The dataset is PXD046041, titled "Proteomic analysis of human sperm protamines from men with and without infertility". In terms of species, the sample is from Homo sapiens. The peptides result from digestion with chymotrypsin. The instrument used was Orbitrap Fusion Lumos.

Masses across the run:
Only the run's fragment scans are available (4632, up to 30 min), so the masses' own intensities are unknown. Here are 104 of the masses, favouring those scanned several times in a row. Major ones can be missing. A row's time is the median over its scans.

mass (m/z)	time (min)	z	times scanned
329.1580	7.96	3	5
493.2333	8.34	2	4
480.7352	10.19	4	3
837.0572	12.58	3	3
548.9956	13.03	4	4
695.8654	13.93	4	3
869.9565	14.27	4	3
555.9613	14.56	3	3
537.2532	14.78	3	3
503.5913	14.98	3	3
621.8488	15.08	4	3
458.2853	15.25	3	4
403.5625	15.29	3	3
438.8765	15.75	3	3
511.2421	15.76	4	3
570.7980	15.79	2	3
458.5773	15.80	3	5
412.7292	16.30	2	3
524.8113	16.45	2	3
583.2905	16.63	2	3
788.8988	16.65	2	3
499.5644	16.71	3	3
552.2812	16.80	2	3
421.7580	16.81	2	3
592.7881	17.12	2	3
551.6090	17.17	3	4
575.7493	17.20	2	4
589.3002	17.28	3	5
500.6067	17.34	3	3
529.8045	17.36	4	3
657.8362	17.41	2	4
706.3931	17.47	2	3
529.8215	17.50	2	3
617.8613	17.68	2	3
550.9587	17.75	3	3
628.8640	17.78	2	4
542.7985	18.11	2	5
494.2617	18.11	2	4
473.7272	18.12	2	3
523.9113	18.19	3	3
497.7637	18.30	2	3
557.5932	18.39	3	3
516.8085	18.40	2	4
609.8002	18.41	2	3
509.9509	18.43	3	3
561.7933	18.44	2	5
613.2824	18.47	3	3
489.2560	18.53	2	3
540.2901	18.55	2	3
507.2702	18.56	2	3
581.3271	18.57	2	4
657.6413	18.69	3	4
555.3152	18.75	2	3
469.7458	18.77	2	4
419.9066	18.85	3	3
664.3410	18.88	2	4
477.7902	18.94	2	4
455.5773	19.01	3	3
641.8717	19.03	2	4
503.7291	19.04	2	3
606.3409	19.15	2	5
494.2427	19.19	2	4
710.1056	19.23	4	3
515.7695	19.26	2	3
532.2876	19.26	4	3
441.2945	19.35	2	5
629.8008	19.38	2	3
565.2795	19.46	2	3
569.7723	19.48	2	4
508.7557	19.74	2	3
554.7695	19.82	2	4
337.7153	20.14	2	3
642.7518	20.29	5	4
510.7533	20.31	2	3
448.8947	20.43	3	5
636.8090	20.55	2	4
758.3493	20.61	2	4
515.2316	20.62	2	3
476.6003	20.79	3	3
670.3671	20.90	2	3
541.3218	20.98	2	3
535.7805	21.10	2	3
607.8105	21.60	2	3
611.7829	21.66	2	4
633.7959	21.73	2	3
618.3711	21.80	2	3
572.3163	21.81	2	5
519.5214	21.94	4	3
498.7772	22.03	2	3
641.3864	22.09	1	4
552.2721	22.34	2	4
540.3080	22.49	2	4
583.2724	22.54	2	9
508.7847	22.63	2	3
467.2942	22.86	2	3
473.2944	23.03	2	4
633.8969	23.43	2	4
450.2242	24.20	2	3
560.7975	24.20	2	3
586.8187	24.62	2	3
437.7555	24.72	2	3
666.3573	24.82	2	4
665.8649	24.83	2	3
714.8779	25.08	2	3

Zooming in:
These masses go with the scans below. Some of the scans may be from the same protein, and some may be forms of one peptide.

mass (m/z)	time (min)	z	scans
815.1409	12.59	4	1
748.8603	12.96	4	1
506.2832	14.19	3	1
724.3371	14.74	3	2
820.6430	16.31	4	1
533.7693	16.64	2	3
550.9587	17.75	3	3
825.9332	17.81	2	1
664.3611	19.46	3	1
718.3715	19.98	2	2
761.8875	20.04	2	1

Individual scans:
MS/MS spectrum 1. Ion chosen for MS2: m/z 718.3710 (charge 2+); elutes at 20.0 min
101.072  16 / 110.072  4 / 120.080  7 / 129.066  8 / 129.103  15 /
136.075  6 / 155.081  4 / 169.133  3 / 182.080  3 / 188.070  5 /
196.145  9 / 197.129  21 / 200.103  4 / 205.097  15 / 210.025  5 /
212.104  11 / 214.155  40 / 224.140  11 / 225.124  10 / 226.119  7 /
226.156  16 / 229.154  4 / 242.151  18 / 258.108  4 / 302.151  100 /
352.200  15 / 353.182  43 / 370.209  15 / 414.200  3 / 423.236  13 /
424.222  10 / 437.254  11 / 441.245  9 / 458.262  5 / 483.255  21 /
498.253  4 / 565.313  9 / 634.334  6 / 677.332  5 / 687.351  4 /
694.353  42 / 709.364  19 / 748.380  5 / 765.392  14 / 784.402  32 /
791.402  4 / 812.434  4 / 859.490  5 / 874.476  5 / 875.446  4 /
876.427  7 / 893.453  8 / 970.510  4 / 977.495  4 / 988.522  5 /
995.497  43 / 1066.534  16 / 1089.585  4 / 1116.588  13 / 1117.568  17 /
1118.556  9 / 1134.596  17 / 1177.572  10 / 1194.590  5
Likeliest peptide: QIQAPNPKQEPW
Confidence: almost certain, 99%
Source protein: Semenogelin-1 (SEMG1, P04279)
Ion assignments:
y1+	205.097
y2+	302.151
y5+	687.351
y6+	784.402
y8+	995.497
y8++	498.253
y9+	1066.534
y10+	1194.590
b2+	242.151
b3+	370.209
b4+	441.245
b10+	1134.596
y8-H2O+	977.495
y10-NH3+	1177.572
b2-H2O+	224.140
b2-NH3+	225.124
b3-H2O+	352.200
b3-NH3+	353.182
b4-H2O+	423.236
b4-NH3+	424.222
b6-H2O+	634.334
b9-NH3+	988.522
b10-H2O+	1116.588
b10-NH3+	1117.568
a1+	101.072
a2+	214.155
parent-H2O++	709.364
internal QA	200.103
internal PN	212.104
internal PK	226.156
internal QE	258.108
internal PNPK	437.254
internal PKQE	483.255
internal PNPKQ	565.313
internal PNPKQE	694.353

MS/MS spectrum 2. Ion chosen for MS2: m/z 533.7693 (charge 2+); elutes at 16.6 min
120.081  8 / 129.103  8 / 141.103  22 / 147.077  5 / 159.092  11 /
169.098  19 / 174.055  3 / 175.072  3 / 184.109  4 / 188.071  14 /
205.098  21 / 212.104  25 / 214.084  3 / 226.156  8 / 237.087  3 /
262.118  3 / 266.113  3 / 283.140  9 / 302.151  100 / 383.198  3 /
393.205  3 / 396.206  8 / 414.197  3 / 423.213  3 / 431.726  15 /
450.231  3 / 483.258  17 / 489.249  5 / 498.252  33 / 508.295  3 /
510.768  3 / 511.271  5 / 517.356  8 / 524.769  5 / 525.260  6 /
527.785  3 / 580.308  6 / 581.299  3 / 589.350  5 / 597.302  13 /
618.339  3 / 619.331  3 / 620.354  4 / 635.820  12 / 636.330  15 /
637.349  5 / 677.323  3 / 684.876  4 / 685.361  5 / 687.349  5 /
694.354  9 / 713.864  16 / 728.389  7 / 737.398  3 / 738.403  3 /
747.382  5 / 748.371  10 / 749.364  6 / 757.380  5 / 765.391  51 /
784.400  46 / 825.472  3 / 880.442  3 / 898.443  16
Compared with scan 1, this peptide measures about 369.20 Da lighter. The peaks in common include scan 1's y1+, y2+, y5+, y6+ and y8++. Moved by the same mass: that scan's b10+ to 765.391 (b7+ here).
Likeliest peptide: APNPKQEPW
Confidence: almost certain, 99%
Source protein: Semenogelin-1 (SEMG1, P04279)
Ion assignments:
y1+	205.098
y2+	302.151
y5+	687.349
y6+	784.400
y7+	898.443
y8++	498.252
b2+	169.098
b3+	283.140
b7+	765.391
b7++	383.198
b8++	431.726
y7-H2O+	880.442
y8-H2O++	489.249
b3-NH3+	266.113
b6-H2O+	618.339
b7-H2O+	747.382
b7-NH3+	748.371
b8-NH3++	423.213
a2+	141.103
a7+	737.398
parent-H2O++	524.769
parent-NH3++	525.260
internal PN-CO	184.109
internal PN	212.104
internal PK	226.156
internal PKQE	483.258
internal PKQEP	580.308
internal PNPKQE	694.354
imm. W	159.092

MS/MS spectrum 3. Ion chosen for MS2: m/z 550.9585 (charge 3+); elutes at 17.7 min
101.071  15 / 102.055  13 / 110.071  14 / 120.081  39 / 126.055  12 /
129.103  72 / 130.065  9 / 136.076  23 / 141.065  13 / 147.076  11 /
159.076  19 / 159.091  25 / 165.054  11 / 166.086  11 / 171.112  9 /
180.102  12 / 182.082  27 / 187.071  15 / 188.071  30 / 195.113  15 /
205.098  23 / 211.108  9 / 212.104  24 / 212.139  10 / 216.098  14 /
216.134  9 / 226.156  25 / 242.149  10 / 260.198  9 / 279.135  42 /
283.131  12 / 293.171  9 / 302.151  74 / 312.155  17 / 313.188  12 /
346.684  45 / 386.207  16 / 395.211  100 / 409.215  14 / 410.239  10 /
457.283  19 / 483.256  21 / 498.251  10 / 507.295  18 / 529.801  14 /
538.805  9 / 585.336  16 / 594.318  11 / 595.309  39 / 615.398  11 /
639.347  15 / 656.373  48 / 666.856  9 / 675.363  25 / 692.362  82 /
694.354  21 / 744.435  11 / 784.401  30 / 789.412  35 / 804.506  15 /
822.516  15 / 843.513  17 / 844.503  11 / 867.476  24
Relative to scan 1, the neutral mass is about 215.13 Da heavier. The peaks in common include scan 1's y1+, y2+, y6+ and y8++. Shifted by that mass: that scan's b3+ to 585.336 (b5+ here), b4+ to 656.373 (b6+ here).
Likeliest peptide: KSQIQAPNPKQEPW
Confidence: almost certain, 99%
Source protein: Semenogelin-1 (SEMG1, P04279)
Ion assignments:
y1+	205.098
y2+	302.151
y6+	784.401
y8++	498.251
b2+	216.134
b5+	585.336
b5++	293.171
b6+	656.373
b8+	867.476
b12++	675.363
b6-NH3+	639.347
b12-NH3++	666.856
internal IQA	313.188
internal KQE	386.207
internal IQAP	410.239
internal PKQE	483.256
internal PNPKQE	694.354
imm. Q	101.071
imm. E	102.055
imm. W	159.091

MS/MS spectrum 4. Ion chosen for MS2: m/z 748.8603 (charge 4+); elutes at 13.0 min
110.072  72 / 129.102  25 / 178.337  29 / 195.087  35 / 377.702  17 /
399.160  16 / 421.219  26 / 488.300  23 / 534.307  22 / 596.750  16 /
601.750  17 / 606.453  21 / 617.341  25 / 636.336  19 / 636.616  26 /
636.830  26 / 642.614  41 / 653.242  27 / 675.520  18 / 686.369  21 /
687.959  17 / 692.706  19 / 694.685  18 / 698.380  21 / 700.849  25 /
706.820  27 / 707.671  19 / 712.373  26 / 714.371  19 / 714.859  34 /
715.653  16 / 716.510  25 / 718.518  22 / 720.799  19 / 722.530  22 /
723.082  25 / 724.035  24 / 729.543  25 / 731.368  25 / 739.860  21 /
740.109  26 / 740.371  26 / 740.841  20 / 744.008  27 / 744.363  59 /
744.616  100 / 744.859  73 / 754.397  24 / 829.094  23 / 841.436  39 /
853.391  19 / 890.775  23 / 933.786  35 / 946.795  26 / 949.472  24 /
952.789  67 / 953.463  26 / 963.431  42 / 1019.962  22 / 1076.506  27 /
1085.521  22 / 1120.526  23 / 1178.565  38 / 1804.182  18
Likeliest peptide: HGENAKGESGQSTNREQDLLSHEQKGR
Confidence: highly likely, 90%
Source protein: Semenogelin-1 (SEMG1, P04279)
Ion assignments:
y4+	488.300
y5+	617.341
y6+	754.397
y6++	377.702
y7+	841.436
y7++	421.219
y9++	534.307
y16++	949.472
y19++	1085.521
y19+++	724.035
y21++	1178.565
b2+	195.087
b18++	963.431
b18+++	642.614
b19++	1019.962
b20++	1076.506
parent-H2O++++	744.363
parent-NH3++++	744.616
imm. H	110.072

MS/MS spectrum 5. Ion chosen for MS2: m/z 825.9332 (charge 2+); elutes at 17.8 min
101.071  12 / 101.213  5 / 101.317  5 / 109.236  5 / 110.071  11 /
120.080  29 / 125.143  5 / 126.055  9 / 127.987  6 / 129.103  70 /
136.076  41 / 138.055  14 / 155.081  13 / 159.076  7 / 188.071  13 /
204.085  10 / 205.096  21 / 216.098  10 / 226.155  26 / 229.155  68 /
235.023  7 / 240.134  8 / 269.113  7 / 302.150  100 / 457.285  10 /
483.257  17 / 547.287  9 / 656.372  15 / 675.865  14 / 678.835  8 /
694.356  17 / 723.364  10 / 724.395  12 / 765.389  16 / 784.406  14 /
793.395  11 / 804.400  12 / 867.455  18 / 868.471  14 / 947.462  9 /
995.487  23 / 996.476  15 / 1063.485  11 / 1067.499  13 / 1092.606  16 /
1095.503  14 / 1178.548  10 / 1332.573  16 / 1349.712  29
Same neutral mass as scan 3, at another charge and at about the same time. Recurring here: that scan's b6+, y1+, y2+ and y6+.
Likeliest peptide: KSQIQAPNPKQEPW
Confidence: highly likely, 90%
Source protein: Semenogelin-1 (SEMG1, P04279)
Ion assignments:
y1+	205.096
y2+	302.150
y6+	784.406
y8+	995.487
b4+	457.285
b6+	656.372
b8+	867.455
b10+	1092.606
b12+	1349.712
internal PKQE	483.257
imm. Q	101.071

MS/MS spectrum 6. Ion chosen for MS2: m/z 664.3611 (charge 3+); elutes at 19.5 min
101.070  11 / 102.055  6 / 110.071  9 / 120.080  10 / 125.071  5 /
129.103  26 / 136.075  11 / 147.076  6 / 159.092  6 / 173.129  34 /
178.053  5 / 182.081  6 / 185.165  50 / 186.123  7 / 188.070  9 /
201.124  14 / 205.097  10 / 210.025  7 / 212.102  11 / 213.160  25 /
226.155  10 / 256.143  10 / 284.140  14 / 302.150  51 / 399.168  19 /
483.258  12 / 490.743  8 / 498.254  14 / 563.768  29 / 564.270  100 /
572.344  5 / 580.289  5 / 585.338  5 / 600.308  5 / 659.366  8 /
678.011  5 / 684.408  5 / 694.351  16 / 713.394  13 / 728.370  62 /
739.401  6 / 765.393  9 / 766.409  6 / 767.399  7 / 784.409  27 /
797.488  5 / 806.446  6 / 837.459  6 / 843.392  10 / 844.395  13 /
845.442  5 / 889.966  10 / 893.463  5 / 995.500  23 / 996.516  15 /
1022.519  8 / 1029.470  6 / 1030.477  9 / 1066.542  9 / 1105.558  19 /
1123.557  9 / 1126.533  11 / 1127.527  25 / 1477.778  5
Compared with scan 3, the neutral mass is about 340.21 Da heavier. The peaks in common include that scan's y1+, y2+, y6+ and y8++.
Likeliest peptide: LVAGKSQIQAPNPKQEPW
Confidence: highly likely, 90%
Source protein: Semenogelin-1 (SEMG1, P04279)
Ion assignments:
y1+	205.097
y2+	302.150
y6+	784.409
y8+	995.500
y8++	498.254
y9+	1066.542
y16++	889.966
b2+	213.160
b7+	684.408
b8+	797.488
y2-H2O+	284.140
y15-H2O++	845.442
b5-H2O++	226.155
a2+	185.165
internal PKQE	483.258
internal PNPKQE	694.351
imm. Q	101.070
imm. E	102.055
imm. W	159.092

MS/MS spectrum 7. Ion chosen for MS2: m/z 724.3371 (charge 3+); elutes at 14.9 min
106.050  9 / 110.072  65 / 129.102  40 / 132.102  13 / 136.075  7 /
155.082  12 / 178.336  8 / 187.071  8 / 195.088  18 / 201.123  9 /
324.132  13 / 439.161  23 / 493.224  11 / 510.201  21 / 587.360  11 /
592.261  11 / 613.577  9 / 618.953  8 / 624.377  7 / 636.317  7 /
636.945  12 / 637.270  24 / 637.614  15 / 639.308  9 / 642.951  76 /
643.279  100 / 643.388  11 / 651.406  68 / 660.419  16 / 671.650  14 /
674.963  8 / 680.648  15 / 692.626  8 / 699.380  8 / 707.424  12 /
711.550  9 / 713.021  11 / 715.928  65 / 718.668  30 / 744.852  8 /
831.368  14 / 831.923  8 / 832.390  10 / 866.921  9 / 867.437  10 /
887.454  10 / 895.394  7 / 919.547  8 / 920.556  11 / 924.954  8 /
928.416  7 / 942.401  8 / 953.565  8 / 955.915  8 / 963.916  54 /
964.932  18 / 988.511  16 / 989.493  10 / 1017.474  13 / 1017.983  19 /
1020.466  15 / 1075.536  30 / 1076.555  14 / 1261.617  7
Likeliest peptide: HGEN(+0.98)AKGESGQSTNREQDLL
Confidence: almost certain, 98%
Source protein: Semenogelin-1 (SEMG1, P04279)
Ion assignments:
y1+	132.102
y7+	887.454
y8+	988.511
y9+	1075.536
y16++	866.921
y19++	1017.474
b2+	195.088
b3+	324.132
b4+	439.161
b5+	510.201
b12++	592.261
b18++	963.916
b19++	1020.466
parent-NH3+++	718.668
imm. H	110.072
y19++ isotope	1017.983

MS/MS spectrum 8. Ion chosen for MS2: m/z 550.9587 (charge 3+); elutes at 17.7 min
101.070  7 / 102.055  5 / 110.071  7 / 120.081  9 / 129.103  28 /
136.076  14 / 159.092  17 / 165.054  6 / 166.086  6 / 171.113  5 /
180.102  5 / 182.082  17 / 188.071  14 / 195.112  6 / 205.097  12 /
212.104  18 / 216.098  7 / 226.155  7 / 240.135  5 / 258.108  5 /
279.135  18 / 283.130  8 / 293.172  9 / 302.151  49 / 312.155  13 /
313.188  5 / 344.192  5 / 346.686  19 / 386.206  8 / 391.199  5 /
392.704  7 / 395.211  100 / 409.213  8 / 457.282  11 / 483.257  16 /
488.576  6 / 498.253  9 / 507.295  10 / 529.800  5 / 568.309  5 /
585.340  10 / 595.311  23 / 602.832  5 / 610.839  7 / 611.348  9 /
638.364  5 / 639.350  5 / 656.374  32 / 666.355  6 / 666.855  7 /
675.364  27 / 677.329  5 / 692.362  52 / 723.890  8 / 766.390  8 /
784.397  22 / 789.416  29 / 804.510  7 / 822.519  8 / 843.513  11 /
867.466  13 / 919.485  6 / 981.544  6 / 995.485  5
Same precursor as scan 3 and at about the same time. Recurring here: that scan's b5++, b6+, b8+, b12++, y1+, y2+, y6+ and y8++.
Likeliest peptide: KSQIQAPNPKQEPW
Confidence: almost certain, 99%
Source protein: Semenogelin-1 (SEMG1, P04279)
Ion assignments:
y1+	205.097
y2+	302.151
y6+	784.397
y6++	392.704
y8+	995.485
y8++	498.253
b3+	344.192
b4+	457.282
b5+	585.340
b5++	293.172
b6+	656.374
b8+	867.466
b11++	610.839
b12++	675.364
b13++	723.890
y6-H2O+	766.390
b5-NH3+	568.309
b6-H2O+	638.364
b6-NH3+	639.350
b12-H2O++	666.355
b12-NH3++	666.855
internal IQA	313.188
internal KQE	386.206
internal PKQE	483.257
imm. Q	101.070
imm. E	102.055
imm. W	159.092

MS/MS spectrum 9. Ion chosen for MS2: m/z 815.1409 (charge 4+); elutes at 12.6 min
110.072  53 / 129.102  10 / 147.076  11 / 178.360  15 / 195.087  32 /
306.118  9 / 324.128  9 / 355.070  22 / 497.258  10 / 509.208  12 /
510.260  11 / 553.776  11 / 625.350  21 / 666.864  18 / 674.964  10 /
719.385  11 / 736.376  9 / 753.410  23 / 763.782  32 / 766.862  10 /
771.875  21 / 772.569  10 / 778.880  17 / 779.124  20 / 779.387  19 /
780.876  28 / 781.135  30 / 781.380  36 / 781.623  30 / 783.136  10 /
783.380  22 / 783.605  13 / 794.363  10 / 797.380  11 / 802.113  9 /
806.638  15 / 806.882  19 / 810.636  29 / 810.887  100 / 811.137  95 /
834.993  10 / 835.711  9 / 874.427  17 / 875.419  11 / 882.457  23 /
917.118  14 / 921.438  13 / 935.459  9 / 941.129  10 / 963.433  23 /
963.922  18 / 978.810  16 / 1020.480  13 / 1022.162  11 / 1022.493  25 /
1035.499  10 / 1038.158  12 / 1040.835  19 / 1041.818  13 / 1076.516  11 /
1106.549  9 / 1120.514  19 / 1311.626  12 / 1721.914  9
Compared with scan 4, the neutral mass is about 265.12 Da heavier. The peaks in common include scan 4's b2+, b18++ and b20++. Shifted by that mass, divided by the ion's charge: that scan's y4+ to 753.410 (y6+ here), y5+ to 882.457 (y7+ here), y6++ to 510.260 (y8++ here), y7+ to 1106.549 (y9+ here), y7++ to 553.776 (y9++ here).
Likeliest peptide: HGENAKGESGQSTNREQDLLSHEQKGRHQ
Confidence: almost certain, 99%
Source protein: Semenogelin-1 (SEMG1, P04279)
Ion assignments:
y1+	147.076
y4+	497.258
y5+	625.350
y6+	753.410
y7+	882.457
y8++	510.260
y9+	1106.549
y9++	553.776
y11++	666.864
y20+++	783.380
y23+++	874.427
y24+++	917.118
y26+++	978.810
y28+++	1040.835
y28++++	780.876
b2+	195.087
b3+	324.128
b5+	509.208
b18++	963.433
b20++	1076.516
b23+++	835.711
y6-NH3+	736.376
y13-H2O++	779.387
b3-H2O+	306.118
parent-H2O++++	810.636
parent-NH3++++	810.887
imm. H	110.072
parent-NH3++++ isotope	811.137

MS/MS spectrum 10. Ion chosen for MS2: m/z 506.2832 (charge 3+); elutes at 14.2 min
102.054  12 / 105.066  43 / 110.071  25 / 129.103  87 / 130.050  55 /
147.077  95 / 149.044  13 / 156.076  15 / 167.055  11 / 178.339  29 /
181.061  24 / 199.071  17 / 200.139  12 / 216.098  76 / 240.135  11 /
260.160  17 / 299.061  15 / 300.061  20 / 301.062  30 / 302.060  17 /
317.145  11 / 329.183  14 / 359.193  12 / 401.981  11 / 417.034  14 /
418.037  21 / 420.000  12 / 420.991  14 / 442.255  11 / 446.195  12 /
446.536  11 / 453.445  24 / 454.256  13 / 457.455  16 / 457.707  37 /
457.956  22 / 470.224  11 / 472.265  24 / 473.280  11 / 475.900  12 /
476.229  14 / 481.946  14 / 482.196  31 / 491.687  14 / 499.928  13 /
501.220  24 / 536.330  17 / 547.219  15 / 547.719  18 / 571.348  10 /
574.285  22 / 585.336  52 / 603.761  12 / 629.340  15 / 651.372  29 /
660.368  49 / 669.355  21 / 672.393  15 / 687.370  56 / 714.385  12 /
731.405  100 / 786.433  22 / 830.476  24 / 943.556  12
Likeliest peptide: SQTEKLVAGKSQIQ
Confidence: almost certain, 99%
Source protein: Semenogelin-1 (SEMG1, P04279)
Ion assignments:
y1+	147.077
y2+	260.160
y6+	660.368
y7+	731.405
y8+	830.476
y9+	943.556
y10++	536.330
y12++	651.372
b2+	216.098
b3+	317.145
b4+	446.195
b5+	574.285
b6+	687.370
b7+	786.433
b12++	629.340
y1-NH3+	130.050
y5-H2O+	585.336
y7-NH3+	714.385
b2-NH3+	199.071
b6-H2O+	669.355
internal SQI	329.183
internal TEK	359.193
imm. E	102.054

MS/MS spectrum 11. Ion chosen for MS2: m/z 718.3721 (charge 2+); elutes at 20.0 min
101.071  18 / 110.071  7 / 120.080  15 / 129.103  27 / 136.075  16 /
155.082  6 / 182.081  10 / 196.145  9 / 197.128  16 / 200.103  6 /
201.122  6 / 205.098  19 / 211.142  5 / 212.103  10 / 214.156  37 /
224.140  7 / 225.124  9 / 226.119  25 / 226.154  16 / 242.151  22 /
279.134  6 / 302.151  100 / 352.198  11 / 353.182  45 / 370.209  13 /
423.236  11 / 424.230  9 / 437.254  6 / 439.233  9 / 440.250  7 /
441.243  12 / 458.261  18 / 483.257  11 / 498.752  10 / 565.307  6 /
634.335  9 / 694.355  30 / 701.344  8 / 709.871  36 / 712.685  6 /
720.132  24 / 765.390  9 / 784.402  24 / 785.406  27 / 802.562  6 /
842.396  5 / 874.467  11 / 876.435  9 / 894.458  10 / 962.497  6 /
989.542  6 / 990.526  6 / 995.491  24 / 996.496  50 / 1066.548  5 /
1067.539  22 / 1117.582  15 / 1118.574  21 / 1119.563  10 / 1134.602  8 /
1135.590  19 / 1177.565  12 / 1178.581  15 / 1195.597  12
The same precursor as scan 1 and at about the same time. Shared peaks include scan 1's b3+, b4+, b10+, y1+, y2+, y6+, y8+ and y9+.
Likeliest peptide: QIQAPNPKQEPW
Confidence: almost certain, 99%
Source protein: Semenogelin-1 (SEMG1, P04279)
Ion assignments:
y1+	205.098
y2+	302.151
y6+	784.402
y8+	995.491
y9+	1066.548
b2+	242.151
b3+	370.209
b4+	441.243
b10+	1134.602
y10-NH3+	1177.565
b2-H2O+	224.140
b2-NH3+	225.124
b3-H2O+	352.198
b3-NH3+	353.182
b4-H2O+	423.236
b6-H2O+	634.335
b10-NH3+	1117.582
a1+	101.071
a2+	214.156
parent-NH3++	709.871
internal QA	200.103
internal PN	212.103
internal PK	226.154
internal PNPK	437.254
internal PKQE	483.257
internal PNPKQ	565.307
internal PNPKQE	694.355

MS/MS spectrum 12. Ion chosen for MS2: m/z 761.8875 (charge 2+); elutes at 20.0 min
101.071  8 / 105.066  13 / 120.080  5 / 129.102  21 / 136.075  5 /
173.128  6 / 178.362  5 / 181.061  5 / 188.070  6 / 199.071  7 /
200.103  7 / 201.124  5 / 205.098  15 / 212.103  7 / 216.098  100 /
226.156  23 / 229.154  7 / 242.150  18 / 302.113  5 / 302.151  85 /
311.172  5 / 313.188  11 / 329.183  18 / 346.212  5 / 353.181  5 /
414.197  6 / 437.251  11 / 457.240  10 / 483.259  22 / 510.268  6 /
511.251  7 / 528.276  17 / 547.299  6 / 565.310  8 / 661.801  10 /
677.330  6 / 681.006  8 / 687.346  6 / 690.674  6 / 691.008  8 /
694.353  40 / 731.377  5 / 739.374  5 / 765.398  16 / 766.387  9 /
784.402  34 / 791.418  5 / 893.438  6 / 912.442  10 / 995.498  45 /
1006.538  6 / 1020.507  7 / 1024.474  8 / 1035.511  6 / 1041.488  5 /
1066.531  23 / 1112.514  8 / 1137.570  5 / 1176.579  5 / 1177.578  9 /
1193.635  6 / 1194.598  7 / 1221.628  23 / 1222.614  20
Compared with scan 11, this peptide measures about 87.03 Da heavier. The peaks in common include scan 11's y1+, y2+, y6+, y8+ and y9+. Shifted by that mass: that scan's b2+ to 329.183 (b3+ here), b3+ to 457.240 (b4+ here), b4+ to 528.276 (b5+ here), b10+ to 1221.628 (b11+ here).
Likeliest peptide: SQIQAPNPKQEPW
Confidence: almost certain, 99%
Source protein: Semenogelin-1 (SEMG1, P04279)
Ion assignments:
y1+	205.098
y2+	302.151
y5+	687.346
y6+	784.402
y8+	995.498
y9+	1066.531
y10+	1194.598
b2+	216.098
b3+	329.183
b4+	457.240
b5+	528.276
b7+	739.374
b11+	1221.628
y6-H2O+	766.387
y10-H2O+	1176.579
y10-NH3+	1177.578
b2-NH3+	199.071
b3-H2O+	311.172
b5-H2O+	510.268
b5-NH3+	511.251
a11+	1193.635
internal QA	200.103
internal PN	212.103
internal PK	226.156
internal QI	242.150
internal IQA	313.188
internal PNPK	437.251
internal PKQE	483.259
internal PNPKQ	565.310
internal PNPKQE	694.353
imm. Q	101.071

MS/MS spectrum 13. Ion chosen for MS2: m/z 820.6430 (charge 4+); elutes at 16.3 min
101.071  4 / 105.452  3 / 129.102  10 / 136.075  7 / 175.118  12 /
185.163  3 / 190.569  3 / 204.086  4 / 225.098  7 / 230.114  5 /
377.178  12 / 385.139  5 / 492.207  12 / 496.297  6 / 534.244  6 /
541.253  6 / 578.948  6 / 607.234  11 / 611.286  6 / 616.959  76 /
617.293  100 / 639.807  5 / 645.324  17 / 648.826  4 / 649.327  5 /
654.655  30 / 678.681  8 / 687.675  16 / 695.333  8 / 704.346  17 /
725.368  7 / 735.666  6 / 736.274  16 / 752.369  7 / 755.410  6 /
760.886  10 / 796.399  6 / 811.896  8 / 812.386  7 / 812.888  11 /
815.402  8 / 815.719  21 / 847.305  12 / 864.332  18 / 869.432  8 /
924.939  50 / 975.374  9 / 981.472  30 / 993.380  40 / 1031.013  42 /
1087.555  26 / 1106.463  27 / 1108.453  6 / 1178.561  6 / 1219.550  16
Likeliest peptide: SHEQKGRHQHGSHGGLDIVIIEQEDDSDR
Confidence: highly likely, 90%
Source protein: Semenogelin-1 (SEMG1, P04279)
Ion assignments:
y1+	175.118
y3+	377.178
y4+	492.207
y5+	607.234
y6+	736.274
y7+	864.332
y8+	993.380
y9+	1106.463
y10+	1219.550
b2+	225.098
b17++	924.939
b17+++	616.959
b18++	981.472
b18+++	654.655
b19++	1031.013
b19+++	687.675
b20++	1087.555
b20+++	725.368
y7-NH3+	847.305
y8-H2O+	975.374
imm. Q	101.071
b17+++ isotope	617.293

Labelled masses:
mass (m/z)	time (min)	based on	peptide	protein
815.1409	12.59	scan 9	HGENAKGESGQSTNREQDLLSHEQKGRHQ	SEMG1
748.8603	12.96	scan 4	HGENAKGESGQSTNREQDLLSHEQKGR	SEMG1
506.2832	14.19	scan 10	SQTEKLVAGKSQIQ	SEMG1
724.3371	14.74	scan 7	HGEN(+0.98)AKGESGQSTNREQDLL	SEMG1
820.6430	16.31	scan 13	SHEQKGRHQHGSHGGLDIVIIEQEDDSDR	SEMG1
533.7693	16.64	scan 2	APNPKQEPW	SEMG1
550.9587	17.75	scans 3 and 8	KSQIQAPNPKQEPW	SEMG1
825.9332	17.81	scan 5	KSQIQAPNPKQEPW	SEMG1
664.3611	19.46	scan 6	LVAGKSQIQAPNPKQEPW	SEMG1
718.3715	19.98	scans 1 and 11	QIQAPNPKQEPW	SEMG1
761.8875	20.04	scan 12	SQIQAPNPKQEPW	SEMG1

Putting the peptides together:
- Scans 1, 2, 3, 4, 5, 6, 7, 8, 9, 10, 11, 12 and 13: 10 peptides of Semenogelin-1 (SEMG1, P04279). These scans cover residues 376-447 of its 462 residues.